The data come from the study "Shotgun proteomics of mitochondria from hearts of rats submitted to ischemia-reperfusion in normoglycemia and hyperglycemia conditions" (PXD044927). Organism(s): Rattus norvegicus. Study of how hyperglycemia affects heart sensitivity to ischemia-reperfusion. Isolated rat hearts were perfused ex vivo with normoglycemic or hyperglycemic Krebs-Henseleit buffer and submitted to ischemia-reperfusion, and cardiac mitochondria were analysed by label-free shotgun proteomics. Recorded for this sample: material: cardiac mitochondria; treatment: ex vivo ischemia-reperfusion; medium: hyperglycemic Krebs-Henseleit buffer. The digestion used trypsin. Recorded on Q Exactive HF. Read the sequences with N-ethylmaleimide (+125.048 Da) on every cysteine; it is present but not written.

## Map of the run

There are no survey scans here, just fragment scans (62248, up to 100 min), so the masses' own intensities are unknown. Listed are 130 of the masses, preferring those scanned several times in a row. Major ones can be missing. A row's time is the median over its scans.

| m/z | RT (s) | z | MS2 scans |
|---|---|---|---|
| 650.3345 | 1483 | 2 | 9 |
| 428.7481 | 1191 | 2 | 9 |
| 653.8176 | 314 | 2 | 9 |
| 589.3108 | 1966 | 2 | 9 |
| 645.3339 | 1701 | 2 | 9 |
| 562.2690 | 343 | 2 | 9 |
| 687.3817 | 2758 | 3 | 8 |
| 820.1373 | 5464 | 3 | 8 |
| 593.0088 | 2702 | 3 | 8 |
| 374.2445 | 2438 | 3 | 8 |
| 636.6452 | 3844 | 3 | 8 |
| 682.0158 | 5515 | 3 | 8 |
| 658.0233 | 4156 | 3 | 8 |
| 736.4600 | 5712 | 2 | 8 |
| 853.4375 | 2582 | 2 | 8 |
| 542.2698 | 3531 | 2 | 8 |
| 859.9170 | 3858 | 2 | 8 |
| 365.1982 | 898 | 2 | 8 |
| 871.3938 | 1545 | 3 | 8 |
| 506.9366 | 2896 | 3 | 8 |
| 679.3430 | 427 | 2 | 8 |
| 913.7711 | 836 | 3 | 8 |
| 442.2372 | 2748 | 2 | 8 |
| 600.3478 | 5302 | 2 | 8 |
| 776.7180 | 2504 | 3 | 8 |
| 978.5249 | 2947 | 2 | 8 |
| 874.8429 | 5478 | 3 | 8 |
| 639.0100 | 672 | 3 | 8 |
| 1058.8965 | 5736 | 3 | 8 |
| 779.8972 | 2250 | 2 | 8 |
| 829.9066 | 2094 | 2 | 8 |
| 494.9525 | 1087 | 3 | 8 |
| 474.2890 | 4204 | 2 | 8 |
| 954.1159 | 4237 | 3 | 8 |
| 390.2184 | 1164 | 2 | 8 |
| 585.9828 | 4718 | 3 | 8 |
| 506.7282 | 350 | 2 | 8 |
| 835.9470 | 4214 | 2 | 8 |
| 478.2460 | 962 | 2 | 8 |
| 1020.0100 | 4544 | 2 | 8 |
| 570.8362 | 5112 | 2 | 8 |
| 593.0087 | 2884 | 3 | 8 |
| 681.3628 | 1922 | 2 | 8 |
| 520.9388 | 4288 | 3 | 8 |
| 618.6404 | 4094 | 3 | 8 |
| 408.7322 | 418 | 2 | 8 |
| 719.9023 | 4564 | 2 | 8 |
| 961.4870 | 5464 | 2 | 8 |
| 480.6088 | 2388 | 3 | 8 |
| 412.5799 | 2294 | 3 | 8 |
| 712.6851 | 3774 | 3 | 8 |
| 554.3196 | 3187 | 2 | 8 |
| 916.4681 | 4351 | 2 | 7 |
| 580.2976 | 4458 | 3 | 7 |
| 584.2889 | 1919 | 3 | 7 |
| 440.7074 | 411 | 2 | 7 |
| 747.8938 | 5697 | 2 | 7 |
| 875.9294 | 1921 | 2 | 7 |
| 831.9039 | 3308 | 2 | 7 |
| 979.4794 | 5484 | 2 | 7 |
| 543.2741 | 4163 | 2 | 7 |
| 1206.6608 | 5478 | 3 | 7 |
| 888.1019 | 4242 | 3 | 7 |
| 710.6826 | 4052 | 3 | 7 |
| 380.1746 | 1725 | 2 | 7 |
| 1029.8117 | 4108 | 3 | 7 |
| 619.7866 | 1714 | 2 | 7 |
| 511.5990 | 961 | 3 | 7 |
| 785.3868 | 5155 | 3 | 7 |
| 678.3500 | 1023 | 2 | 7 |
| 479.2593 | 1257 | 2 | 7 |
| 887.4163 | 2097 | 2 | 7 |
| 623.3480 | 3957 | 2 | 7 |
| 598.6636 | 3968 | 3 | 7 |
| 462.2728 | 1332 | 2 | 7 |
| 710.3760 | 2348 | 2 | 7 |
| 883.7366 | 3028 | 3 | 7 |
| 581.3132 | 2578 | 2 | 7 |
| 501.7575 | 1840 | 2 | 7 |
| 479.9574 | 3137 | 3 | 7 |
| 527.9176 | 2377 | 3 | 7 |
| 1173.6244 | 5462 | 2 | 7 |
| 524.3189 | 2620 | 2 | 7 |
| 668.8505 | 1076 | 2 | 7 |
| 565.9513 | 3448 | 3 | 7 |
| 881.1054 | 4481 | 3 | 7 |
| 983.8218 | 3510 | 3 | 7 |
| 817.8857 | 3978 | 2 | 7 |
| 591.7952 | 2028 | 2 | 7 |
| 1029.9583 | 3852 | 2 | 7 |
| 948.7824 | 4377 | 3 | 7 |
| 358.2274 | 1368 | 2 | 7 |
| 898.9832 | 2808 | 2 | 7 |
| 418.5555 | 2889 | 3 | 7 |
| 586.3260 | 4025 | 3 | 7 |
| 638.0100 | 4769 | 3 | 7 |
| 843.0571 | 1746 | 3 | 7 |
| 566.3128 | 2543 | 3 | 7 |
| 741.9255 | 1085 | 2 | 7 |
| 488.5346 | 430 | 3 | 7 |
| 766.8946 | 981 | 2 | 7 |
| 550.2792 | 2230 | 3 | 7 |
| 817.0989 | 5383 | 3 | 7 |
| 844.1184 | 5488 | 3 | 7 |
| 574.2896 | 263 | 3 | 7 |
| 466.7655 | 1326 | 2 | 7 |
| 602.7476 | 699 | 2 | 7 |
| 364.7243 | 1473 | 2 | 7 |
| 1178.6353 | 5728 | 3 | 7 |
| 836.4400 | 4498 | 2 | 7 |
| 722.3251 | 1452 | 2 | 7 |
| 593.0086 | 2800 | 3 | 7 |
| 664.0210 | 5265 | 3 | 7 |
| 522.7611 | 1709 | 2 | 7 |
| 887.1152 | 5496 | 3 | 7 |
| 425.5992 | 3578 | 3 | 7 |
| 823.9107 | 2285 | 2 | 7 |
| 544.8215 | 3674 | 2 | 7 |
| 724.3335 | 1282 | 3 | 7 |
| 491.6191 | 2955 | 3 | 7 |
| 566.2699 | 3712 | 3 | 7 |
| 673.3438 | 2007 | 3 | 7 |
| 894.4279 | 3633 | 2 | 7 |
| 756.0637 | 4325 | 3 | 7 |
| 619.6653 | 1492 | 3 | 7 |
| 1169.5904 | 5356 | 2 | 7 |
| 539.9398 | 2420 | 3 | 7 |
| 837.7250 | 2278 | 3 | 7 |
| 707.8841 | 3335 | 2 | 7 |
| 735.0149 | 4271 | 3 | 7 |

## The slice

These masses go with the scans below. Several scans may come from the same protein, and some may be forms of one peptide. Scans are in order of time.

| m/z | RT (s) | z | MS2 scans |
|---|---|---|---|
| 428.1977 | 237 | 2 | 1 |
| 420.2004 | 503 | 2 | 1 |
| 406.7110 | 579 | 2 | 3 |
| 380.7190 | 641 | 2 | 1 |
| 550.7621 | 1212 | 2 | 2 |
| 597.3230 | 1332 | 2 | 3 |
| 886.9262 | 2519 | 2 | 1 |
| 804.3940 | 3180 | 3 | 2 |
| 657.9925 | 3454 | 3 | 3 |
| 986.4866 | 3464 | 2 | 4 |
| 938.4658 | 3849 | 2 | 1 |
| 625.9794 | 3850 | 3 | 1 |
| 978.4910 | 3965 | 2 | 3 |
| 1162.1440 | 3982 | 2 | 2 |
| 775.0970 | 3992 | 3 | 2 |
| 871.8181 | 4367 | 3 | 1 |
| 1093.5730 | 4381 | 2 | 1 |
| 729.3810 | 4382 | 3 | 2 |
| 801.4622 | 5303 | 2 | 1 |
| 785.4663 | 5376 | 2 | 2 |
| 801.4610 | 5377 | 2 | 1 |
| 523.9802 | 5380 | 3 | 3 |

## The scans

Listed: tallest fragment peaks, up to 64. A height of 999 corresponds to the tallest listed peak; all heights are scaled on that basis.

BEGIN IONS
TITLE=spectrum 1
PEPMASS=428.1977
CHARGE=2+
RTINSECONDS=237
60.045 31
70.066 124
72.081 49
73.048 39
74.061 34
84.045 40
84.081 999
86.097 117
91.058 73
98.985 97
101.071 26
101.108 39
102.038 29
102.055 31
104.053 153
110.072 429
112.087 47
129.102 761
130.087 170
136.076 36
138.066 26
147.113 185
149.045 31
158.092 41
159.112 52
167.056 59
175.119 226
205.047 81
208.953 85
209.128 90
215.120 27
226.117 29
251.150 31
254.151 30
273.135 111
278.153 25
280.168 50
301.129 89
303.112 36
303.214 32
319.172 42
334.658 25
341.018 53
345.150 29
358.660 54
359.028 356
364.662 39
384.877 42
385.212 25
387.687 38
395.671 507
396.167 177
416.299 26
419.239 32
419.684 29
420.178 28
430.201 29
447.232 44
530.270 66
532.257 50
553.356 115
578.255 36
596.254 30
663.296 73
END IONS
Best hit: KMGNM[Oxidation]MK
Match confidence: good, 85%
Close rivals: something else, speculative, 15%
Source protein: NADH-ubiquinone oxidoreductase chain 5 (Mt-nd5, P11661)
Ions assigned: 147.113 (y1) | 278.153 (y2) | 596.254 (y5) | 129.102 (y1-H2O) | 130.087 (y1-NH3) | 532.257 (y5-CH4SO) | 663.296 (y6-CH4SO) | 101.108 (a1) | 419.684 (parent-NH3 2+) | 84.081 (imm. K-NH3) | 104.053 (imm. M)

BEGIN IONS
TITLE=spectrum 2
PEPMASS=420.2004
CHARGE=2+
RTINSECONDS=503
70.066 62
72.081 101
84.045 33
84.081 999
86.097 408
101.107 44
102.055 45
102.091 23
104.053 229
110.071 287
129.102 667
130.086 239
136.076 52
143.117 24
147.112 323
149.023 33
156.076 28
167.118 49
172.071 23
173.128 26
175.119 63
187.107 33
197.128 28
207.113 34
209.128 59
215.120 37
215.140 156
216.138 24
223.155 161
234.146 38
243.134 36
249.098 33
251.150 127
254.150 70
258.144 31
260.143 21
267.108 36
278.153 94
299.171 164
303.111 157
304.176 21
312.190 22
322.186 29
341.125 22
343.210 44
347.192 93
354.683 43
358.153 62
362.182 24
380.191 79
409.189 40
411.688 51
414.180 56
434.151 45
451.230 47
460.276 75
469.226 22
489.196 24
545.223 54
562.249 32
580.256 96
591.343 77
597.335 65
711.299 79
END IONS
Against scan 1, this peptide measures about 15.99 Da lighter. Recurring here: that scan's y1 and y2. Shifted by that mass: scan 1's y5 to 580.256.
Best hit: KMGNMMK
Match confidence: firm, 99%
Source protein: NADH-ubiquinone oxidoreductase chain 5 (Mt-nd5, P11661)
Ions assigned: 147.112 (y1) | 278.153 (y2) | 409.189 (y3) | 580.256 (y5) | 711.299 (y6) | 260.143 (b2) | 562.249 (b5) | 129.102 (y1-H2O) | 130.086 (y1-NH3) | 414.180 (b4-NH3) | 545.223 (b5-NH3) | 101.107 (a1) | 411.688 (parent-NH3 2+) | 303.111 (internal MGN) | 434.151 (internal MGNM) | 84.081 (imm. K-NH3) | 104.053 (imm. M)

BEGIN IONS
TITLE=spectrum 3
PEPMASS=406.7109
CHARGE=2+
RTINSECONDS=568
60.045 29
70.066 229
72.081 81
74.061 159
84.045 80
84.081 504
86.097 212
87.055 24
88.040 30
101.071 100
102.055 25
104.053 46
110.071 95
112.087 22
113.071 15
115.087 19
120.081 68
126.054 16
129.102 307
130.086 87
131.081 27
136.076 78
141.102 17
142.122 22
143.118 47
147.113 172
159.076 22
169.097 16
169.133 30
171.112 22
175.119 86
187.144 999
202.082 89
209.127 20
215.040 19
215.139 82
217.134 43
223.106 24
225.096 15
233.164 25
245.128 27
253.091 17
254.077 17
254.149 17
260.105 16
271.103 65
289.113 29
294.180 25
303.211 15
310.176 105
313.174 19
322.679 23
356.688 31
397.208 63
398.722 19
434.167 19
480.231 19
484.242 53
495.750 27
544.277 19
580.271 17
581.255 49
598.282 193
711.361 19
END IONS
Best hit: TLNSSYK
Match confidence: firm, 99%
Source protein: NADH-ubiquinone oxidoreductase chain 5 (Mt-nd5, P11661)
Ions assigned: 147.113 (y1) | 310.176 (y2) | 397.208 (y3) | 484.242 (y4) | 598.282 (y5) | 711.361 (y6) | 215.139 (b2) | 129.102 (y1-H2O) | 130.086 (y1-NH3) | 580.271 (y5-H2O) | 581.255 (y5-NH3) | 74.061 (a1) | 187.144 (a2) | 202.082 (internal NS) | 271.103 (internal NSS-H2O) | 289.113 (internal NSS) | 60.045 (imm. S) | 84.081 (imm. K-NH3) | 86.097 (imm. L/I) | 87.055 (imm. N) | 136.076 (imm. Y)

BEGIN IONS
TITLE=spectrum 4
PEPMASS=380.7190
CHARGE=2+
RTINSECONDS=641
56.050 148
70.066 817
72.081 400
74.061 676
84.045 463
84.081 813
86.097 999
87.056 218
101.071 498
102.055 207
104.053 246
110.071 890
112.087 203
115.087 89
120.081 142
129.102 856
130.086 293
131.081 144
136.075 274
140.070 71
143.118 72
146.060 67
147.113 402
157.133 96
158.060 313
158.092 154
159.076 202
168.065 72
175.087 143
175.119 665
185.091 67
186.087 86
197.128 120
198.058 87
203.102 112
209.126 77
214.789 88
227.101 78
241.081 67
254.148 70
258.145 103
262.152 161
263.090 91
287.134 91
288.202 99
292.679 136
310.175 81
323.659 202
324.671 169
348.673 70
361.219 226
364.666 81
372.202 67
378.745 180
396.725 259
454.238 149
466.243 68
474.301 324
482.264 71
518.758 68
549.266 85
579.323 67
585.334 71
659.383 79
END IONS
Best hit: TGQLVSR
Match confidence: firm, 99%
Source protein: Mitochondrial potassium channel ATP-binding subunit (Abcb8, Q5RKI8)
Ions assigned: 175.119 (y1) | 262.152 (y2) | 361.219 (y3) | 474.301 (y4) | 659.383 (y6) | 159.076 (b2) | 287.134 (b3) | 158.092 (y1-NH3) | 585.334 (y5-NH3) | 292.679 (y5-H2O 2+) | 482.264 (b5-NH3) | 74.061 (a1) | 131.081 (a2) | 372.202 (parent-NH3 2+) | 72.081 (imm. V) | 84.045 (imm. Q-NH3) | 86.097 (imm. L/I) | 101.071 (imm. Q) | 112.087 (imm. R-NH3)

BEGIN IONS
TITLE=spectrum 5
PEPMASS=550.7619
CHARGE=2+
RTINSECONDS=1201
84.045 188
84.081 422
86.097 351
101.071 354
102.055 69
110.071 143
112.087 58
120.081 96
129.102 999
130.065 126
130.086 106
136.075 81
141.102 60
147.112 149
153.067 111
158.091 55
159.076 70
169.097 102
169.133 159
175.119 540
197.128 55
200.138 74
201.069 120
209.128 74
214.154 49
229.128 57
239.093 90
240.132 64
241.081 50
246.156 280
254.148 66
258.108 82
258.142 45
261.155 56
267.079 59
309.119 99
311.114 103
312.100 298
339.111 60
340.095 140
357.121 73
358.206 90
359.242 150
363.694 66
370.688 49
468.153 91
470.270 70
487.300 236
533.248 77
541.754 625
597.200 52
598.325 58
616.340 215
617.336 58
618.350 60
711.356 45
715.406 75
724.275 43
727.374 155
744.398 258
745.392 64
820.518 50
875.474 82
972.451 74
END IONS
Best hit: QCQEQIAR
Match confidence: firm, 99%
Source protein: Mitochondrial potassium channel ATP-binding subunit (Abcb8, Q5RKI8)
Ions assigned: 175.119 (y1) | 246.156 (y2) | 359.242 (y3) | 487.300 (y4) | 616.340 (y5) | 744.398 (y6) | 972.451 (y7) | 357.121 (b2) | 158.091 (y1-NH3) | 229.128 (y2-NH3) | 470.270 (y4-NH3) | 598.325 (y5-H2O) | 727.374 (y6-NH3) | 363.694 (y6-H2O 2+) | 339.111 (b2-H2O) | 340.095 (b2-NH3) | 468.153 (b3-NH3) | 597.200 (b4-NH3) | 724.275 (b5-H2O) | 101.071 (a1) | 541.754 (parent-H2O 2+) | 258.108 (internal QE) | 84.045 (imm. E-H2O) | 86.097 (imm. L/I) | 102.055 (imm. E) | 112.087 (imm. R-NH3)

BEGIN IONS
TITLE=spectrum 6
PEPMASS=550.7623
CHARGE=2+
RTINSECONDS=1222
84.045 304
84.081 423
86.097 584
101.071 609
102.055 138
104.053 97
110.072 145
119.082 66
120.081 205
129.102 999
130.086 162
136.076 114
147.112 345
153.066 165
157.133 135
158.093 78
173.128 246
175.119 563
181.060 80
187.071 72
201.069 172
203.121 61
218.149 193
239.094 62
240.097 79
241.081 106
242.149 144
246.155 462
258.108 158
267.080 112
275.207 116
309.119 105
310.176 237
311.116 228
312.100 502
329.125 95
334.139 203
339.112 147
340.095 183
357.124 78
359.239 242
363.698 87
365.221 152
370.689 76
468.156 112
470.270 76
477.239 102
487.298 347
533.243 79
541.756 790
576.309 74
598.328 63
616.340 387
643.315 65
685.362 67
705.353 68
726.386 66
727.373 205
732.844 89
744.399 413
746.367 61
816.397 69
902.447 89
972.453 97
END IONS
The same precursor as scan 5 and at about the same time. Shared peaks include scan 5's b2, y1, y2, y3, y4, y5, y6 and y7.
Best hit: QCQEQIAR
Match confidence: firm, 99%
Source protein: Mitochondrial potassium channel ATP-binding subunit (Abcb8, Q5RKI8)
Ions assigned: 175.119 (y1) | 246.155 (y2) | 359.239 (y3) | 487.298 (y4) | 616.340 (y5) | 744.399 (y6) | 972.453 (y7) | 357.124 (b2) | 158.093 (y1-NH3) | 470.270 (y4-NH3) | 598.328 (y5-H2O) | 726.386 (y6-H2O) | 727.373 (y6-NH3) | 363.698 (y6-H2O 2+) | 339.112 (b2-H2O) | 340.095 (b2-NH3) | 468.156 (b3-NH3) | 101.071 (a1) | 329.125 (a2) | 541.756 (parent-H2O 2+) | 240.097 (internal QE-H2O) | 242.149 (internal QI) | 258.108 (internal QE) | 84.045 (imm. E-H2O) | 86.097 (imm. L/I) | 102.055 (imm. E)

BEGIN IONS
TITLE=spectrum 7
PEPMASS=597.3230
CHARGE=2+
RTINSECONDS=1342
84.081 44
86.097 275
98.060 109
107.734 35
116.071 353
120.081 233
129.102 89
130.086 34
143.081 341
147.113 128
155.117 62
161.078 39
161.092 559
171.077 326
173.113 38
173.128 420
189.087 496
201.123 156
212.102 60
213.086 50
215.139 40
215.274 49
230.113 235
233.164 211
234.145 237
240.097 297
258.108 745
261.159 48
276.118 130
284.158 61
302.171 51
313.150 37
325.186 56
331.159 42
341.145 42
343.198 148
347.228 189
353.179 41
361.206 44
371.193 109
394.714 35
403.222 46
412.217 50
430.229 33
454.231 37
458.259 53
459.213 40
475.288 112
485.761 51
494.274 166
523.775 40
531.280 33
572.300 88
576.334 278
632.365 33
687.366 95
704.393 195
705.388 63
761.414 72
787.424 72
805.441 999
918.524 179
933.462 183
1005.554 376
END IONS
Best hit: STSITQTQLSK
Match confidence: firm, 99%
Source protein: NADH-ubiquinone oxidoreductase chain 5 (Mt-nd5, P11661)
Ions assigned: 147.113 (y1) | 234.145 (y2) | 347.228 (y3) | 475.288 (y4) | 576.334 (y5) | 704.393 (y6) | 805.441 (y7) | 403.222 (y7 2+) | 918.524 (y8) | 1005.554 (y9) | 189.087 (b2) | 276.118 (b3) | 129.102 (y1-H2O) | 130.086 (y1-NH3) | 458.259 (y4-NH3) | 687.366 (y6-NH3) | 787.424 (y7-H2O) | 394.714 (y7-NH3 2+) | 494.274 (y9-H2O 2+) | 171.077 (b2-H2O) | 258.108 (b3-H2O) | 371.193 (b4-H2O) | 161.092 (a2) | 173.128 (internal SI-CO) | 201.123 (internal SI) | 212.102 (internal TQ-H2O) | 215.139 (internal IT) | 230.113 (internal TQ) | 284.158 (internal TSI-H2O) | 302.171 (internal TSI) | 313.150 (internal TQT-H2O) | 325.186 (internal ITQ-H2O) | 331.159 (internal TQT) | 343.198 (internal ITQ) | 430.229 (internal SITQ) | 84.081 (imm. K-NH3) | 86.097 (imm. L/I)

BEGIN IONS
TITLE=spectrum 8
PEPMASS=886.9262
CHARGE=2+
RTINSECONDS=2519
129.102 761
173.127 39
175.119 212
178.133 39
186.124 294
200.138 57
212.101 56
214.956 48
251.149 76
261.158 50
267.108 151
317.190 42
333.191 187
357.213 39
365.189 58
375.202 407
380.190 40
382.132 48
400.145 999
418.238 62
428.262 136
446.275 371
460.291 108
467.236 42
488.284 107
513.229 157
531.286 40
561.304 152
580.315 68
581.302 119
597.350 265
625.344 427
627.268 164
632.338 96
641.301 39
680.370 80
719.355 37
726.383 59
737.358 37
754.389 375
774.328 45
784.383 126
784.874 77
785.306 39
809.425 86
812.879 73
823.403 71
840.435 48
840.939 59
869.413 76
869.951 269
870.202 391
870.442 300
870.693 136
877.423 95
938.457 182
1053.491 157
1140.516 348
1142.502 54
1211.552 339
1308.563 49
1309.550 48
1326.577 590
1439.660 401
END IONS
Best hit: FGKLDASDEEVYTAAR picked at isotope +1
Match confidence: firm, 99%
Source protein: Mitochondrial potassium channel ATP-binding subunit (Abcb8, Q5RKI8)
Ions assigned: 175.119 (y1) | 317.190 (y3) | 418.238 (y4) | 581.302 (y5) | 680.370 (y6) | 938.457 (y8) | 1053.491 (y9) | 1140.516 (y10) | 1211.552 (y11) | 1326.577 (y12) | 1439.660 (y13) | 784.383 (y14 2+) | 333.191 (b3) | 446.275 (b4) | 561.304 (b5) | 632.338 (b6) | 1308.563 (y12-H2O) | 1309.550 (y12-NH3) | 428.262 (b4-H2O) | 877.423 (parent-H2O 2+) | 357.213 (internal KLD)

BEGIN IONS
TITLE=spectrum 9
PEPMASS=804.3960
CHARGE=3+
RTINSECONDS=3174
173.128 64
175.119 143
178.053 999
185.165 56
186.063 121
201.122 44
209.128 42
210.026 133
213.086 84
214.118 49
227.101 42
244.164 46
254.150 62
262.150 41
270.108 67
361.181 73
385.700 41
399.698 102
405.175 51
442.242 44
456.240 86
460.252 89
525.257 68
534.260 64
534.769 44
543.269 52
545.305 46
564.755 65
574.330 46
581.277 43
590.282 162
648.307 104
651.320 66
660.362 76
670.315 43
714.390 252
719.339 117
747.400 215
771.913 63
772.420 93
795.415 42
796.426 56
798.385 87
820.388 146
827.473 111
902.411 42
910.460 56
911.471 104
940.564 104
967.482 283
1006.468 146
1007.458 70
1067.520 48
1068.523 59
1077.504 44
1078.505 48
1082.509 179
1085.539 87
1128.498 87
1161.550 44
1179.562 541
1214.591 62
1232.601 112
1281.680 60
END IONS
Best hit: KANAHEFISSFPDGYSTVVGER
Match confidence: firm, 99%
Source protein: Mitochondrial potassium channel ATP-binding subunit (Abcb8, Q5RKI8)
Ions assigned: 175.119 (y1) | 361.181 (y3) | 460.252 (y4) | 660.362 (y6) | 747.400 (y7) | 910.460 (y8) | 967.482 (y9) | 1082.509 (y10) | 1179.562 (y11) | 590.282 (y11 2+) | 651.320 (b6) | 798.385 (b7) | 399.698 (b7 2+) | 911.471 (b8) | 456.240 (b8 2+) | 1085.539 (b10) | 543.269 (b10 2+) | 1232.601 (b11) | 442.242 (y4-H2O) | 1161.550 (y11-H2O) | 581.277 (y11-H2O 2+) | 1067.520 (b10-H2O) | 534.260 (b10-H2O 2+) | 1214.591 (b11-H2O) | 173.128 (internal IS-CO) | 201.122 (internal IS) | 213.086 (internal PD) | 270.108 (internal PDG) | 1068.523 (b10-H2O M+1)

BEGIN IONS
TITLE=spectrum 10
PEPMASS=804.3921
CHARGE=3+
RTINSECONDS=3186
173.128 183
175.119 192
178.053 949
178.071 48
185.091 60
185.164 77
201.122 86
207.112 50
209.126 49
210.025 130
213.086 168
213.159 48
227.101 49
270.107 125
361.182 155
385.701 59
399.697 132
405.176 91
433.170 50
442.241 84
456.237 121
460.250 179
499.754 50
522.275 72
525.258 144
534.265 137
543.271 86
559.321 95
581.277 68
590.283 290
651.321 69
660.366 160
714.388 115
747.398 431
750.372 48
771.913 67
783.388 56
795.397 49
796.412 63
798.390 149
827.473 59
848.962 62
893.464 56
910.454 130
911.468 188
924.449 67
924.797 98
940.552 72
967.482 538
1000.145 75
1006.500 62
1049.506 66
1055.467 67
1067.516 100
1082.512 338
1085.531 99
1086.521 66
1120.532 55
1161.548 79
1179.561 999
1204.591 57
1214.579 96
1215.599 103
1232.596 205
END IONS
Same precursor as scan 9 and at about the same time. Shared peaks include scan 9's y4, y6, y7, y8, y9, y10, y11 and y11 2+.
Best hit: KANAHEFISSFPDGYSTVVGER
Match confidence: firm, 99%
Source protein: Mitochondrial potassium channel ATP-binding subunit (Abcb8, Q5RKI8)
Ions assigned: 175.119 (y1) | 361.182 (y3) | 460.250 (y4) | 559.321 (y5) | 660.366 (y6) | 747.398 (y7) | 910.454 (y8) | 967.482 (y9) | 1082.512 (y10) | 1179.561 (y11) | 590.283 (y11 2+) | 1049.506 (y19 2+) | 522.275 (b5) | 651.321 (b6) | 798.390 (b7) | 399.697 (b7 2+) | 911.468 (b8) | 456.237 (b8 2+) | 499.754 (b9 2+) | 1085.531 (b10) | 543.271 (b10 2+) | 1232.596 (b11) | 442.241 (y4-H2O) | 1161.548 (y11-H2O) | 581.277 (y11-H2O 2+) | 893.464 (b8-H2O) | 1067.516 (b10-H2O) | 534.265 (b10-H2O 2+) | 1214.579 (b11-H2O) | 173.128 (internal IS-CO) | 185.091 (internal PD-CO) | 201.122 (internal IS) | 213.086 (internal PD) | 270.107 (internal PDG) | 433.170 (internal PDGY)

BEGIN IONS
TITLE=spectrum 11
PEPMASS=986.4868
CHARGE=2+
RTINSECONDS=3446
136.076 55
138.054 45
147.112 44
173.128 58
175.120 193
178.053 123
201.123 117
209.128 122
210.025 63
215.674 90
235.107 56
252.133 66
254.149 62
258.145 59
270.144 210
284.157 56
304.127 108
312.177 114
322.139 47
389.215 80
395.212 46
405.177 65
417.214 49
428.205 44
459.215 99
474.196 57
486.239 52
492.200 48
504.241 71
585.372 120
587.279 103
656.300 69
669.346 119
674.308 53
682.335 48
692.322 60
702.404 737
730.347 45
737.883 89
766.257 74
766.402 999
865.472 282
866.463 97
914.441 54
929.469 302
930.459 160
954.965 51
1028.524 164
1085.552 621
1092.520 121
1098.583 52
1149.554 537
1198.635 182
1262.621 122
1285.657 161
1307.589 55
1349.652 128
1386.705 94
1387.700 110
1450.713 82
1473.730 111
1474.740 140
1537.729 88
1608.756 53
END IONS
Best hit: LSSFSTSLGYYPPIM[Oxidation]HR
Match confidence: firm, 99%
Source protein: NADH-ubiquinone oxidoreductase chain 5 (Mt-nd5, P11661)
Ions assigned: 175.120 (y1) | 312.177 (y2) | 459.215 (y3) | 669.346 (y5) | 766.402 (y6) | 929.469 (y7) | 1092.520 (y8) | 1149.554 (y9) | 1262.621 (y10) | 1349.652 (y11) | 1450.713 (y12) | 1537.729 (y13) | 201.123 (b2) | 395.212 (y3-CH4SO) | 702.404 (y6-CH4SO) | 1028.524 (y8-CH4SO) | 1085.552 (y9-CH4SO) | 1198.635 (y10-CH4SO) | 1285.657 (y11-CH4SO) | 1386.705 (y12-CH4SO) | 270.144 (b3-H2O) | 417.214 (b4-H2O) | 504.241 (b5-H2O) | 692.322 (b7-H2O) | 173.128 (a2) | 235.107 (internal SF) | 258.145 (internal SLG) | 304.127 (internal SSF-H2O) | 322.139 (internal SSF) | 136.076 (imm. Y) | 1387.700 (y12-CH4SO M+1)

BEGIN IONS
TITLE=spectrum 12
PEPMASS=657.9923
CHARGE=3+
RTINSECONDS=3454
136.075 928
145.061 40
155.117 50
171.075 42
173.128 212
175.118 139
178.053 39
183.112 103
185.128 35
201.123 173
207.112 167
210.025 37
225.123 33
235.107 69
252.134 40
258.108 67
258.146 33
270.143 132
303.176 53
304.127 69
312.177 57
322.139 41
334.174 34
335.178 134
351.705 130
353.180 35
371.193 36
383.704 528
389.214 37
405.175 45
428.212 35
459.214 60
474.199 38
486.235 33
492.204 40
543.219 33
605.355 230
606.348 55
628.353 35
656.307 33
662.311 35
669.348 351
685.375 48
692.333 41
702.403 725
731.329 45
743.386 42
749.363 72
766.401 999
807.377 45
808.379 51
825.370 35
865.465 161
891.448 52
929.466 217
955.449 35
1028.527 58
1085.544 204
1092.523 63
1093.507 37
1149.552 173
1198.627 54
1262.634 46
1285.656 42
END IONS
The same neutral mass as scan 11, in a different charge state and at about the same time. Shared peaks include scan 11's y2, y3, y5, y6, y7, y8, y9 and y10.
Best hit: LSSFSTSLGYYPPIM[Oxidation]HR
Match confidence: firm, 99%
Source protein: NADH-ubiquinone oxidoreductase chain 5 (Mt-nd5, P11661)
Ions assigned: 175.118 (y1) | 312.177 (y2) | 459.214 (y3) | 669.348 (y5) | 335.178 (y5 2+) | 766.401 (y6) | 383.704 (y6 2+) | 929.466 (y7) | 1092.523 (y8) | 1149.552 (y9) | 1262.634 (y10) | 201.123 (b2) | 303.176 (y5-CH4SO 2+) | 702.403 (y6-CH4SO) | 351.705 (y6-CH4SO 2+) | 865.465 (y7-CH4SO) | 1028.527 (y8-CH4SO) | 1085.544 (y9-CH4SO) | 1198.627 (y10-CH4SO) | 183.112 (b2-H2O) | 270.143 (b3-H2O) | 173.128 (a2) | 207.112 (internal SF-CO) | 235.107 (internal SF) | 258.146 (internal SLG) | 304.127 (internal SSF-H2O) | 322.139 (internal SSF) | 334.174 (internal LGY) | 136.075 (imm. Y)

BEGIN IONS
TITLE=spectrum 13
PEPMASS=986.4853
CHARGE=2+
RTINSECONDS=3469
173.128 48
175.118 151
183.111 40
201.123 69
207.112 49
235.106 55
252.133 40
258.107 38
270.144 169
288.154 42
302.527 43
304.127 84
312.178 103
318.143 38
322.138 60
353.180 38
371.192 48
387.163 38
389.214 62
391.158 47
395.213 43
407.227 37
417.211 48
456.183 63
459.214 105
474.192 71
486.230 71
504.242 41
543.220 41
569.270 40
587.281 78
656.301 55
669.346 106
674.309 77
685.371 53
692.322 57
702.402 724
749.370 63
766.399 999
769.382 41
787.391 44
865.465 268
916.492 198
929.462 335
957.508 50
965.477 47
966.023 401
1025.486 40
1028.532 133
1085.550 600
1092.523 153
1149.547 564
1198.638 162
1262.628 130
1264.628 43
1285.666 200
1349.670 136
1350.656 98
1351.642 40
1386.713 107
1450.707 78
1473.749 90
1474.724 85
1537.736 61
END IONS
The same neutral mass as scan 12, in a different charge state and at about the same time. The peaks in common include scan 12's y2, y3, y5, y6, y7, y8, y9 and y10.
Best hit: LSSFSTSLGYYPPIM[Oxidation]HR
Match confidence: firm, 99%
Source protein: NADH-ubiquinone oxidoreductase chain 5 (Mt-nd5, P11661)
Ions assigned: 175.118 (y1) | 312.178 (y2) | 459.214 (y3) | 669.346 (y5) | 766.399 (y6) | 929.462 (y7) | 1092.523 (y8) | 1149.547 (y9) | 1262.628 (y10) | 1349.670 (y11) | 1450.707 (y12) | 1537.736 (y13) | 201.123 (b2) | 288.154 (b3) | 395.213 (y3-CH4SO) | 702.402 (y6-CH4SO) | 749.370 (y6-NH3) | 865.465 (y7-CH4SO) | 1028.532 (y8-CH4SO) | 1085.550 (y9-CH4SO) | 1198.638 (y10-CH4SO) | 1285.666 (y11-CH4SO) | 1386.713 (y12-CH4SO) | 1473.749 (y13-CH4SO) | 183.111 (b2-H2O) | 270.144 (b3-H2O) | 417.211 (b4-H2O) | 504.242 (b5-H2O) | 692.322 (b7-H2O) | 1025.486 (b10-H2O) | 173.128 (a2) | 207.112 (internal SF-CO) | 235.106 (internal SF) | 304.127 (internal SSF-H2O) | 322.138 (internal SSF)

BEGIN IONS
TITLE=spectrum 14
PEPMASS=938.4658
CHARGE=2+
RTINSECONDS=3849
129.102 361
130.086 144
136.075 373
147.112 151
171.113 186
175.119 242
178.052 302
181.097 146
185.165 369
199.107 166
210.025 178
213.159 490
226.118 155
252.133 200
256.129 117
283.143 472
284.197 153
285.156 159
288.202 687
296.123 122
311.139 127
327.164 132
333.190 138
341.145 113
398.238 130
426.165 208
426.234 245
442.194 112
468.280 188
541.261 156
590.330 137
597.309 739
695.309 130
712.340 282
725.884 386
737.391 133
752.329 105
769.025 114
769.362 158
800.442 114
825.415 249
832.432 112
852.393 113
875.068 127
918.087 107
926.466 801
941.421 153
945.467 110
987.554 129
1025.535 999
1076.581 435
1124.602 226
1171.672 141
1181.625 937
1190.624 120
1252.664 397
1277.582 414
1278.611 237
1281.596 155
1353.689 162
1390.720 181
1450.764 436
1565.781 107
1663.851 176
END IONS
Best hit: FYDPTAGVVTLDGHDLR
Match confidence: firm, 99%
Source protein: Mitochondrial potassium channel ATP-binding subunit (Abcb8, Q5RKI8)
Ions assigned: 175.119 (y1) | 288.202 (y2) | 597.309 (y5) | 712.340 (y6) | 825.415 (y7) | 926.466 (y8) | 1025.535 (y9) | 1124.602 (y10) | 1181.625 (y11) | 1252.664 (y12) | 1450.764 (y14) | 725.884 (y14 2+) | 1565.781 (y15) | 311.139 (b2) | 426.165 (b3) | 752.329 (b7) | 283.143 (a2) | 171.113 (internal PT-CO) | 181.097 (internal PT-H2O) | 199.107 (internal PT) | 327.164 (internal PTAG) | 426.234 (internal PTAGV) | 136.075 (imm. Y)
Probable co-eluting peptide: IVATTLSNPELFKEWK [z=2] - 147.112 (y1) | 213.159 (b2) | 284.197 (b3) | 333.190 (y2) | 590.330 (y4) | 1076.581 (y8) | 1190.624 (y9)

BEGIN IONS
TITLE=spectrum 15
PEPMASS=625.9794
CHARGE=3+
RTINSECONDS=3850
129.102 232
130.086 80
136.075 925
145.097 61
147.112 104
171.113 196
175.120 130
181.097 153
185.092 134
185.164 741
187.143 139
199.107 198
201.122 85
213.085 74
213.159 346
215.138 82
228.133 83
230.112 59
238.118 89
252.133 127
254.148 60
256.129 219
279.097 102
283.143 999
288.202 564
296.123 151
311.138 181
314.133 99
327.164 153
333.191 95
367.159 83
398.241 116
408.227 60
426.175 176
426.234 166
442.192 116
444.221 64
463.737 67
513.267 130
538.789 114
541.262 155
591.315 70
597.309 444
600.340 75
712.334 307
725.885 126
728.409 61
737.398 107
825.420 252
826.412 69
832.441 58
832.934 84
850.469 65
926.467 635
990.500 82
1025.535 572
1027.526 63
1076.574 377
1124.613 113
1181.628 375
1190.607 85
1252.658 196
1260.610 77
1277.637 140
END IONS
Same neutral mass as scan 14, in a different charge state and at about the same time. Recurring here: that scan's y6, y7, y8, y9, y10, y11, y12 and y14 2+.
Best hit: FYDPTAGVVTLDGHDLR
Match confidence: firm, 99%
Source protein: Mitochondrial potassium channel ATP-binding subunit (Abcb8, Q5RKI8)
Ions assigned: 175.120 (y1) | 288.202 (y2) | 597.309 (y5) | 712.334 (y6) | 825.420 (y7) | 926.467 (y8) | 463.737 (y8 2+) | 1025.535 (y9) | 513.267 (y9 2+) | 1124.613 (y10) | 1181.628 (y11) | 591.315 (y11 2+) | 1252.658 (y12) | 725.885 (y14 2+) | 311.138 (b2) | 283.143 (a2) | 171.113 (internal PT-CO) | 181.097 (internal PT-H2O) | 185.092 (internal DP-CO) | 187.143 (internal TL-CO) | 199.107 (internal PT) | 201.122 (internal VT) | 213.085 (internal DP) | 215.138 (internal TL) | 228.133 (internal AGV) | 230.112 (internal TAG) | 279.097 (internal YD) | 296.123 (internal DPT-H2O) | 314.133 (internal DPT) | 327.164 (internal PTAG) | 426.234 (internal PTAGV) | 136.075 (imm. Y)

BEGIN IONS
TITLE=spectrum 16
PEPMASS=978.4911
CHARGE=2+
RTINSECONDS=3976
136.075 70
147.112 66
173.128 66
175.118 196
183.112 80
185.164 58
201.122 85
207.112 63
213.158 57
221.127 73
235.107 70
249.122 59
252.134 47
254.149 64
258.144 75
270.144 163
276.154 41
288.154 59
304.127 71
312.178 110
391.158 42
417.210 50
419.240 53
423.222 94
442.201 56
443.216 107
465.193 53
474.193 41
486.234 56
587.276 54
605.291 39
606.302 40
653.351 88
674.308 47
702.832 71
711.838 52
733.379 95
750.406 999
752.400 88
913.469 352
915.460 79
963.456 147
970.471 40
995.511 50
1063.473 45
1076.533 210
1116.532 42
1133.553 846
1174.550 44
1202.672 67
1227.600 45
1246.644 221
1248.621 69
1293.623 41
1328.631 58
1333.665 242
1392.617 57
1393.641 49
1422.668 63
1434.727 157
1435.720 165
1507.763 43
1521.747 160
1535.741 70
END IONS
Against scan 12, this peptide measures about 15.99 Da lighter. Recurring here: scan 12's b2, y1 and y2. Shifted by that mass: scan 12's y3 to 443.216, y5 to 653.351, y6 to 750.406, y7 to 913.469, y8 to 1076.533.
Best hit: LSSFSTSLGYYPPIMHR
Match confidence: firm, 99%
Source protein: NADH-ubiquinone oxidoreductase chain 5 (Mt-nd5, P11661)
Ions assigned: 175.118 (y1) | 312.178 (y2) | 443.216 (y3) | 653.351 (y5) | 750.406 (y6) | 913.469 (y7) | 1076.533 (y8) | 1133.553 (y9) | 1246.644 (y10) | 1333.665 (y11) | 1434.727 (y12) | 1521.747 (y13) | 201.122 (b2) | 288.154 (b3) | 733.379 (y6-NH3) | 1116.532 (y9-NH3) | 183.112 (b2-H2O) | 270.144 (b3-H2O) | 417.210 (b4-H2O) | 605.291 (b6-H2O) | 173.128 (a2) | 207.112 (internal SF-CO) | 235.107 (internal SF) | 258.144 (internal SLG) | 136.075 (imm. Y) | 1435.720 (y12 M+1)

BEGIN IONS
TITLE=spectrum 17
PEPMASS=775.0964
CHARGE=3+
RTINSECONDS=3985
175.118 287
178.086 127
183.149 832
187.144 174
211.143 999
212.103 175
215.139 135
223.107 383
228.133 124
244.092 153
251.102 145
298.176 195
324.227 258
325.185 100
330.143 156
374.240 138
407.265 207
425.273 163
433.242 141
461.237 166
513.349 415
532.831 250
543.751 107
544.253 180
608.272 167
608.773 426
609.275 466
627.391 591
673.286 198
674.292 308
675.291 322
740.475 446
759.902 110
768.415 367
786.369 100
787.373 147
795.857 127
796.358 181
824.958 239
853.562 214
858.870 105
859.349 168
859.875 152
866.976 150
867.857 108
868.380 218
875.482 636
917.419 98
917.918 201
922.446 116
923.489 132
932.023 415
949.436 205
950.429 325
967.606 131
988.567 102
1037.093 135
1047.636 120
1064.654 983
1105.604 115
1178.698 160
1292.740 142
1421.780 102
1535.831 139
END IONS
Best hit: YSPLITINENNPNLINPIKR
Match confidence: firm, 99%
Source protein: NADH-ubiquinone oxidoreductase chain 5 (Mt-nd5, P11661)
Ions assigned: 175.118 (y1) | 513.349 (y4) | 627.391 (y5) | 740.475 (y6) | 853.562 (y7) | 967.606 (y8) | 1064.654 (y9) | 532.831 (y9 2+) | 1178.698 (y10) | 1292.740 (y11) | 1421.780 (y12) | 1535.831 (y13) | 768.415 (y13 2+) | 824.958 (y14 2+) | 875.482 (y15 2+) | 932.023 (y16 2+) | 988.567 (y17 2+) | 1037.093 (y18 2+) | 251.102 (b2) | 461.237 (b4) | 1047.636 (y9-NH3) | 759.902 (y13-NH3 2+) | 866.976 (y15-NH3 2+) | 330.143 (b3-H2O) | 223.107 (a2) | 433.242 (a4) | 183.149 (internal PL-CO) | 187.144 (internal IT-CO) | 211.143 (internal PL) | 212.103 (internal NP) | 215.139 (internal IT) | 228.133 (internal IN) | 244.092 (internal NE) | 298.176 (internal SPL) | 324.227 (internal PLI) | 325.185 (internal PNL) | 425.273 (internal PLIT)

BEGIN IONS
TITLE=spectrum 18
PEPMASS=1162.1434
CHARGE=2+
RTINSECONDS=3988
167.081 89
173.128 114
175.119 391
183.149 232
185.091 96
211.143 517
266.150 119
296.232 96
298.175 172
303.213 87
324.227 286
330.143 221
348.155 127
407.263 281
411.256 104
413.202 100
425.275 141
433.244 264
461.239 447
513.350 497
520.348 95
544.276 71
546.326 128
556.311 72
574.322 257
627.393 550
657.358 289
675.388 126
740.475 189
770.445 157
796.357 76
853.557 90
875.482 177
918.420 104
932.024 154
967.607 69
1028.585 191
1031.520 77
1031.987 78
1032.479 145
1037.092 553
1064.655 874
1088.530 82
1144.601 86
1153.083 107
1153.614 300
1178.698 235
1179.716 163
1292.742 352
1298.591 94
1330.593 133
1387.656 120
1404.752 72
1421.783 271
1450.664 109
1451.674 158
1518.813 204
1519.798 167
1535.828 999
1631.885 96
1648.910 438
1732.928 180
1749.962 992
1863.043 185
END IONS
Same neutral mass as scan 17, in a different charge state and at about the same time. Shared peaks include scan 17's y9, y10, y11, y12, y13, y15 2+, y16 2+ and y18 2+.
Best hit: YSPLITINENNPNLINPIKR
Match confidence: firm, 99%
Source protein: NADH-ubiquinone oxidoreductase chain 5 (Mt-nd5, P11661)
Ions assigned: 175.119 (y1) | 303.213 (y2) | 513.350 (y4) | 627.393 (y5) | 740.475 (y6) | 853.557 (y7) | 967.607 (y8) | 1064.655 (y9) | 1178.698 (y10) | 1292.742 (y11) | 1421.783 (y12) | 1535.828 (y13) | 1648.910 (y14) | 1749.962 (y15) | 875.482 (y15 2+) | 1863.043 (y16) | 932.024 (y16 2+) | 1037.092 (y18 2+) | 348.155 (b3) | 461.239 (b4) | 574.322 (b5) | 1404.752 (y12-NH3) | 1631.885 (y14-NH3) | 1732.928 (y15-NH3) | 1028.585 (y18-NH3 2+) | 330.143 (b3-H2O) | 556.311 (b5-H2O) | 657.358 (b6-H2O) | 770.445 (b7-H2O) | 433.244 (a4) | 546.326 (a5) | 167.081 (internal SP-H2O) | 183.149 (internal PL-CO) | 185.091 (internal SP) | 211.143 (internal PL) | 298.175 (internal SPL) | 324.227 (internal PLI) | 425.275 (internal PLIT)

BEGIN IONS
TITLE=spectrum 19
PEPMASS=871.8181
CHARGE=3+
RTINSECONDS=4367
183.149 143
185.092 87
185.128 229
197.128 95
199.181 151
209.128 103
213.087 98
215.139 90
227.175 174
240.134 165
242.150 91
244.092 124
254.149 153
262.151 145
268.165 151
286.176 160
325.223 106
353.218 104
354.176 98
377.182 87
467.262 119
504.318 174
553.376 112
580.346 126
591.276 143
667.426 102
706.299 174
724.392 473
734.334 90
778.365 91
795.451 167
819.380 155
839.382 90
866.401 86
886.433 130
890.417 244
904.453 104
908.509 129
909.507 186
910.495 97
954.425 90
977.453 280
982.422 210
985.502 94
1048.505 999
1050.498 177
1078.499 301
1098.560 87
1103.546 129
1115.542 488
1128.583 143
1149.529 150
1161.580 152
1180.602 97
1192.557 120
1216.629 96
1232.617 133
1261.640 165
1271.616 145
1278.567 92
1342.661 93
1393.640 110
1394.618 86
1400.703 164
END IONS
Best hit: ALIKRPTVLILDEATSALDAESER picked at isotope +2
Match confidence: good, 90%
Source protein: Mitochondrial potassium channel ATP-binding subunit (Abcb8, Q5RKI8)
Ions assigned: 591.276 (y5) | 706.299 (y6) | 819.380 (y7) | 890.417 (y8) | 977.453 (y9) | 1078.499 (y10) | 1149.529 (y11) | 1278.567 (y12) | 185.128 (b2) | 553.376 (b10 2+) | 667.426 (b12 2+)

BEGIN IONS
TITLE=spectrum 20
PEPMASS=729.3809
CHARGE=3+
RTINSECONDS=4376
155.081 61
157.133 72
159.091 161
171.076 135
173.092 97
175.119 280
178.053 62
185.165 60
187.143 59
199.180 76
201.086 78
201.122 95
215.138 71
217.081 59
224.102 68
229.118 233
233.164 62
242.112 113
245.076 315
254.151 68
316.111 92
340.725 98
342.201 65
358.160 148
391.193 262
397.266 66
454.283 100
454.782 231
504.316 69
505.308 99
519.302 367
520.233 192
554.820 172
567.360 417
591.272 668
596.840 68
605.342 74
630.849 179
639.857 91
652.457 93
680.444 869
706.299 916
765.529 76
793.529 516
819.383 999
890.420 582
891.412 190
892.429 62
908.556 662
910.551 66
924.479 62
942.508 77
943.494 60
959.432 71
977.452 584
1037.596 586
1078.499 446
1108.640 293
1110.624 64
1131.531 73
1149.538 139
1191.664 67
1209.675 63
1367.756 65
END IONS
Best hit: RPTVLILDEATSALDAESER
Match confidence: firm, 99%
Source protein: Mitochondrial potassium channel ATP-binding subunit (Abcb8, Q5RKI8)
Ions assigned: 175.119 (y1) | 391.193 (y3) | 520.233 (y4) | 591.272 (y5) | 706.299 (y6) | 819.383 (y7) | 890.420 (y8) | 977.452 (y9) | 1078.499 (y10) | 1149.538 (y11) | 567.360 (b5) | 680.444 (b6) | 340.725 (b6 2+) | 793.529 (b7) | 397.266 (b7 2+) | 908.556 (b8) | 454.782 (b8 2+) | 1037.596 (b9) | 519.302 (b9 2+) | 1108.640 (b10) | 554.820 (b10 2+) | 1209.675 (b11) | 605.342 (b11 2+) | 1367.756 (b13) | 959.432 (y9-H2O) | 1131.531 (y11-H2O) | 1191.664 (b11-H2O) | 639.857 (b12-H2O 2+) | 765.529 (a7) | 155.081 (internal AT-H2O) | 173.092 (internal AT) | 201.086 (internal EA) | 201.122 (internal TV) | 217.081 (internal ES) | 229.118 (internal LD) | 245.076 (internal DE) | 316.111 (internal DEA) | 342.201 (internal ILD) | 358.160 (internal LDE)

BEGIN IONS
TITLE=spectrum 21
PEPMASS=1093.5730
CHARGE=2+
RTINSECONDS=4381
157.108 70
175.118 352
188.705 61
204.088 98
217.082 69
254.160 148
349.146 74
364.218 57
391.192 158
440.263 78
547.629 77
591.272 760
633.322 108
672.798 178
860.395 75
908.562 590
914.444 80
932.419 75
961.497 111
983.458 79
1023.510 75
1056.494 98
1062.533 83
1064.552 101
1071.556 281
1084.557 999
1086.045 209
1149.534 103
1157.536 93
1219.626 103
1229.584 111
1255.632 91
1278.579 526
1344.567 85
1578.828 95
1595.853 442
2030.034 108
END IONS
Same neutral mass as scan 20, at another charge and at about the same time. Shared peaks include scan 20's b8, y1, y3, y5 and y11.
Best hit: RPTVLILDEATSALDAESER
Match confidence: good, 90%
Source protein: Mitochondrial potassium channel ATP-binding subunit (Abcb8, Q5RKI8)
Ions assigned: 175.118 (y1) | 391.192 (y3) | 591.272 (y5) | 1149.534 (y11) | 1278.579 (y12) | 2030.034 (y19) | 254.160 (b2) | 908.562 (b8) | 1595.853 (b15) | 157.108 (y1-H2O) | 1578.828 (b15-NH3) | 1084.557 (parent-H2O 2+) | 217.082 (internal ES)

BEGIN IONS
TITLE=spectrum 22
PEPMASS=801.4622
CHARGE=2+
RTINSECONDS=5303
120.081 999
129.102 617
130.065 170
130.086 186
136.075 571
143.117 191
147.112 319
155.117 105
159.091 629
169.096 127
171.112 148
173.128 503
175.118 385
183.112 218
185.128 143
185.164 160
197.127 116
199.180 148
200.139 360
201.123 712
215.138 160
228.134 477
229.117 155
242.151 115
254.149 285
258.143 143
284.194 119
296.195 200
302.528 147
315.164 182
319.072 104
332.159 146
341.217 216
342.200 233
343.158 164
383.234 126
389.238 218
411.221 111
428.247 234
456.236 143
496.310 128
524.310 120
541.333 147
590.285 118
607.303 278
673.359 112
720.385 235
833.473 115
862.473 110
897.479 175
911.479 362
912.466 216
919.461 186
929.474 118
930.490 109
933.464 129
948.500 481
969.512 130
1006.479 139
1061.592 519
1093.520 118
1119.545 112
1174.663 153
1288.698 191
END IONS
Best hit: LSLNLLDLIW[Dioxidation]LEK
Match confidence: good, 90%
Source protein: NADH-ubiquinone oxidoreductase chain 5 (Mt-nd5, P11661)
Ions assigned: 147.112 (y1) | 389.238 (y3) | 607.303 (y4) | 720.385 (y5) | 833.473 (y6) | 948.500 (y7) | 1061.592 (y8) | 1174.663 (y9) | 1288.698 (y10) | 201.123 (b2) | 428.247 (b4) | 541.333 (b5) | 129.102 (y1-H2O) | 130.086 (y1-NH3) | 258.143 (y2-H2O) | 590.285 (y4-NH3) | 930.490 (y7-H2O) | 183.112 (b2-H2O) | 296.195 (b3-H2O) | 411.221 (b4-NH3) | 524.310 (b5-NH3) | 173.128 (a2) | 315.164 (internal SLN) | 341.217 (internal LNL) | 342.200 (internal LLD) | 159.091 (imm. W)

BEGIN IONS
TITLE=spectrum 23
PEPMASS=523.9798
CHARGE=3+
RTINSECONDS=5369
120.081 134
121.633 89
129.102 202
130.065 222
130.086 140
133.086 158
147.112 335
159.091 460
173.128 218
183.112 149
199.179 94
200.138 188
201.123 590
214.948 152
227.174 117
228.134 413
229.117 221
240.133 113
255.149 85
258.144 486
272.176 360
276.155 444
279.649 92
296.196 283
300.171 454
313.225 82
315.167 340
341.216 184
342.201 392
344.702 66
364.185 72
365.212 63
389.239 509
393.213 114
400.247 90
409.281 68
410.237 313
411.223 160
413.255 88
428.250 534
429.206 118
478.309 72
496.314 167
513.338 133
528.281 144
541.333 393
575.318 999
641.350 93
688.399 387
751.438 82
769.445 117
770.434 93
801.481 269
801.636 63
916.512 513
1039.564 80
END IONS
Relative to scan 22, the neutral mass is about 31.99 Da lighter. The peaks in common include scan 22's b2, b4, b5, y1 and y3. Moved by the same mass: that scan's y4 to 575.318, y5 to 688.399, y6 to 801.481, y7 to 916.512.
Best hit: LSLNLLDLIWLEK
Match confidence: firm, 99%
Source protein: NADH-ubiquinone oxidoreductase chain 5 (Mt-nd5, P11661)
Ions assigned: 147.112 (y1) | 276.155 (y2) | 389.239 (y3) | 575.318 (y4) | 688.399 (y5) | 344.702 (y5 2+) | 801.481 (y6) | 916.512 (y7) | 201.123 (b2) | 428.250 (b4) | 541.333 (b5) | 769.445 (b7) | 129.102 (y1-H2O) | 130.086 (y1-NH3) | 258.144 (y2-H2O) | 279.649 (y4-NH3 2+) | 183.112 (b2-H2O) | 296.196 (b3-H2O) | 410.237 (b4-H2O) | 411.223 (b4-NH3) | 751.438 (b7-H2O) | 173.128 (a2) | 513.338 (a5) | 199.179 (internal LL-CO) | 200.138 (internal LN-CO) | 227.174 (internal LL) | 228.134 (internal LN) | 229.117 (internal LD) | 272.176 (internal IW-CO) | 300.171 (internal IW) | 315.167 (internal SLN) | 341.216 (internal LNL) | 342.201 (internal LLD) | 413.255 (internal LIW) | 528.281 (internal DLIW) | 159.091 (imm. W)

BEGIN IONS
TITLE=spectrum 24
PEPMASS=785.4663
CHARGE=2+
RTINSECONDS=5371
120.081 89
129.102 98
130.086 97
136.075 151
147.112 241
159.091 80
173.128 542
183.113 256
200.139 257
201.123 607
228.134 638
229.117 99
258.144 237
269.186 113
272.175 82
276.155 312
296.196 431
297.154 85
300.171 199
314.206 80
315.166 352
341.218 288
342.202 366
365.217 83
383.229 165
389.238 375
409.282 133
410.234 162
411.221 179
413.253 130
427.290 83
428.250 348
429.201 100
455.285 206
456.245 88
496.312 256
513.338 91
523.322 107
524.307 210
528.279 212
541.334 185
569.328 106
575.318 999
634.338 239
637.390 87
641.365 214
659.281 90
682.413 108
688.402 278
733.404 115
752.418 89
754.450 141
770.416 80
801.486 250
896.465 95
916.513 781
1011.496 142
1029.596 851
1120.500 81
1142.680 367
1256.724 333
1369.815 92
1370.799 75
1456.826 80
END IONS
Same neutral mass as scan 23, at another charge and at about the same time. Recurring here: that scan's b5, y1, y2, y3, y4, y5, y6 and y7.
Best hit: LSLNLLDLIWLEK
Match confidence: firm, 99%
Source protein: NADH-ubiquinone oxidoreductase chain 5 (Mt-nd5, P11661)
Ions assigned: 147.112 (y1) | 276.155 (y2) | 389.238 (y3) | 575.318 (y4) | 688.402 (y5) | 801.486 (y6) | 916.513 (y7) | 1029.596 (y8) | 1142.680 (y9) | 1256.724 (y10) | 1369.815 (y11) | 1456.826 (y12) | 201.123 (b2) | 314.206 (b3) | 428.250 (b4) | 541.334 (b5) | 129.102 (y1-H2O) | 130.086 (y1-NH3) | 258.144 (y2-H2O) | 183.113 (b2-H2O) | 296.196 (b3-H2O) | 411.221 (b4-NH3) | 523.322 (b5-H2O) | 524.307 (b5-NH3) | 637.390 (b6-NH3) | 752.418 (b7-NH3) | 173.128 (a2) | 513.338 (a5) | 200.139 (internal LN-CO) | 228.134 (internal LN) | 229.117 (internal LD) | 272.175 (internal IW-CO) | 297.154 (internal SLN-H2O) | 300.171 (internal IW) | 315.166 (internal SLN) | 341.218 (internal LNL) | 342.202 (internal LLD) | 413.253 (internal LIW) | 455.285 (internal LLDL) | 456.245 (internal NLLD) | 528.279 (internal DLIW) | 159.091 (imm. W)

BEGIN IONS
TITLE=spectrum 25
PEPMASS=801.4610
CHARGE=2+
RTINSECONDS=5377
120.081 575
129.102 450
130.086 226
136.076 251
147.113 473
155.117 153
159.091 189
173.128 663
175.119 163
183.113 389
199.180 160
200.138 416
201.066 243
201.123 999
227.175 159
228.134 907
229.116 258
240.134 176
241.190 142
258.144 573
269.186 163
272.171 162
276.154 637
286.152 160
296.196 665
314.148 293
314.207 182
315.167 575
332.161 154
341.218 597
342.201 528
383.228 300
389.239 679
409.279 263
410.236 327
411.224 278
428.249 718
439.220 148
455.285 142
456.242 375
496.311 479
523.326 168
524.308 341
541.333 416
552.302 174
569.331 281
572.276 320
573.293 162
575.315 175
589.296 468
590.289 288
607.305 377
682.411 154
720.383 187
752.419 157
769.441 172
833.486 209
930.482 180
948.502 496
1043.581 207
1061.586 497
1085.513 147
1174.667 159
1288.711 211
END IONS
The same precursor as scan 22. The peaks in common include scan 22's b5, y1, y3, y4, y7, y8, y9 and y10.
Best hit: LSLNLLDLIW[Dioxidation]LEK
Match confidence: good, 90%
Source protein: NADH-ubiquinone oxidoreductase chain 5 (Mt-nd5, P11661)
Ions assigned: 147.113 (y1) | 276.154 (y2) | 389.239 (y3) | 607.305 (y4) | 948.502 (y7) | 1061.586 (y8) | 1174.667 (y9) | 1288.711 (y10) | 201.123 (b2) | 314.207 (b3) | 428.249 (b4) | 541.333 (b5) | 769.441 (b7) | 129.102 (y1-H2O) | 130.086 (y1-NH3) | 258.144 (y2-H2O) | 589.296 (y4-H2O) | 930.482 (y7-H2O) | 1043.581 (y8-H2O) | 183.113 (b2-H2O) | 296.196 (b3-H2O) | 410.236 (b4-H2O) | 411.224 (b4-NH3) | 523.326 (b5-H2O) | 524.308 (b5-NH3) | 752.419 (b7-NH3) | 173.128 (a2) | 199.180 (internal LL-CO) | 200.138 (internal LN-CO) | 227.175 (internal LL) | 228.134 (internal LN) | 229.116 (internal LD) | 315.167 (internal SLN) | 332.161 (internal IW[Dioxidation]) | 341.218 (internal LNL) | 342.201 (internal LLD) | 455.285 (internal LLDL) | 456.242 (internal NLLD) | 159.091 (imm. W)

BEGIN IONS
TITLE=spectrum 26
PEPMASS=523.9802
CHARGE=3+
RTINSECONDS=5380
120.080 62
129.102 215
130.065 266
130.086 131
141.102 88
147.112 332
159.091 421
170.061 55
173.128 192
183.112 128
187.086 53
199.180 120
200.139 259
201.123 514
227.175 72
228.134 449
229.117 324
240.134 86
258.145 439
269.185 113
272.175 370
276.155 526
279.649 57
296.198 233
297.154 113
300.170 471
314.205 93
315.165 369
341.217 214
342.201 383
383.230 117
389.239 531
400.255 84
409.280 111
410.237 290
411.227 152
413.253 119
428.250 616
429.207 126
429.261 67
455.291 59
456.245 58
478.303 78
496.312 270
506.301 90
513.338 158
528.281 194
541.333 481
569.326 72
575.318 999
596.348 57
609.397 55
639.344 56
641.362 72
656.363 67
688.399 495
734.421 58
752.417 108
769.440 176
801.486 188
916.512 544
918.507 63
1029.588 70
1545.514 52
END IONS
Same neutral mass as scan 24, at another charge and at about the same time. The peaks in common include scan 24's y1, y2, y3, y4, y5, y6, y7 and y8.
Best hit: LSLNLLDLIWLEK
Match confidence: firm, 99%
Source protein: NADH-ubiquinone oxidoreductase chain 5 (Mt-nd5, P11661)
Ions assigned: 147.112 (y1) | 276.155 (y2) | 389.239 (y3) | 575.318 (y4) | 688.399 (y5) | 801.486 (y6) | 916.512 (y7) | 1029.588 (y8) | 201.123 (b2) | 314.205 (b3) | 428.250 (b4) | 541.333 (b5) | 769.440 (b7) | 129.102 (y1-H2O) | 130.086 (y1-NH3) | 258.145 (y2-H2O) | 279.649 (y4-NH3 2+) | 506.301 (y8-H2O 2+) | 183.112 (b2-H2O) | 296.198 (b3-H2O) | 410.237 (b4-H2O) | 411.227 (b4-NH3) | 752.417 (b7-NH3) | 173.128 (a2) | 400.255 (a4) | 513.338 (a5) | 199.180 (internal LL-CO) | 200.139 (internal LN-CO) | 227.175 (internal LL) | 228.134 (internal LN) | 229.117 (internal LD) | 272.175 (internal IW-CO) | 297.154 (internal SLN-H2O) | 300.170 (internal IW) | 315.165 (internal SLN) | 341.217 (internal LNL) | 342.201 (internal LLD) | 413.253 (internal LIW) | 456.245 (internal NLLD) | 528.281 (internal DLIW) | 159.091 (imm. W)

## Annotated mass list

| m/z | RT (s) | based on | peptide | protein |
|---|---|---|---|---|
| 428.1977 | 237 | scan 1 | KMGNM[Oxidation]MK | Mt-nd5 |
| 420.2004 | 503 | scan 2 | KMGNMMK | Mt-nd5 |
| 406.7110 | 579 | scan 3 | TLNSSYK | Mt-nd5 |
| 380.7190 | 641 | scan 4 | TGQLVSR | Abcb8 |
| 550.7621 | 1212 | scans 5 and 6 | QCQEQIAR | Abcb8 |
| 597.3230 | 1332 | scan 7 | STSITQTQLSK | Mt-nd5 |
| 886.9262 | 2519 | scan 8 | FGKLDASDEEVYTAAR picked at isotope +1 | Abcb8 |
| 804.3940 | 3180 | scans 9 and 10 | KANAHEFISSFPDGYSTVVGER | Abcb8 |
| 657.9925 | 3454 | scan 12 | LSSFSTSLGYYPPIM[Oxidation]HR | Mt-nd5 |
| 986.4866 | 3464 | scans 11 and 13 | LSSFSTSLGYYPPIM[Oxidation]HR | Mt-nd5 |
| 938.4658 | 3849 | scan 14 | FYDPTAGVVTLDGHDLR | Abcb8 |
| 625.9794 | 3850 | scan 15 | FYDPTAGVVTLDGHDLR | Abcb8 |
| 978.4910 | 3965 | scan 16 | LSSFSTSLGYYPPIMHR | Mt-nd5 |
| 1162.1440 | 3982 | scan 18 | YSPLITINENNPNLINPIKR | Mt-nd5 |
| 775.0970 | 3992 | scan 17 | YSPLITINENNPNLINPIKR | Mt-nd5 |
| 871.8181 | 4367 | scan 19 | ALIKRPTVLILDEATSALDAESER picked at isotope +2 | Abcb8 |
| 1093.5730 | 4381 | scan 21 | RPTVLILDEATSALDAESER | Abcb8 |
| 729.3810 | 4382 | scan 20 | RPTVLILDEATSALDAESER | Abcb8 |
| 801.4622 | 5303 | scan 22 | LSLNLLDLIW[Dioxidation]LEK | Mt-nd5 |
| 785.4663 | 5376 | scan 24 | LSLNLLDLIWLEK | Mt-nd5 |
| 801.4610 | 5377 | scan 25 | LSLNLLDLIW[Dioxidation]LEK | Mt-nd5 |
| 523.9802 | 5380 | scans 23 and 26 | LSLNLLDLIWLEK | Mt-nd5 |

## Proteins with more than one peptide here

- Scans 1, 2, 3, 7, 11, 12, 13, 16, 17, 18, 22, 23, 24, 25 and 26: 6 peptides of NADH-ubiquinone oxidoreductase chain 5 (Mt-nd5, P11661). These scans cover residues 357-363, 436-455, 518-534, 540-559 and 564-574 of its 609 residues.
- Scans 4, 5, 6, 8, 9, 10, 14, 15, 19, 20 and 21: 7 peptides of Mitochondrial potassium channel ATP-binding subunit (Abcb8, Q5RKI8). These scans cover residues 230-236, 304-311, 505-521, 553-590 and 607-630 of its 714 residues.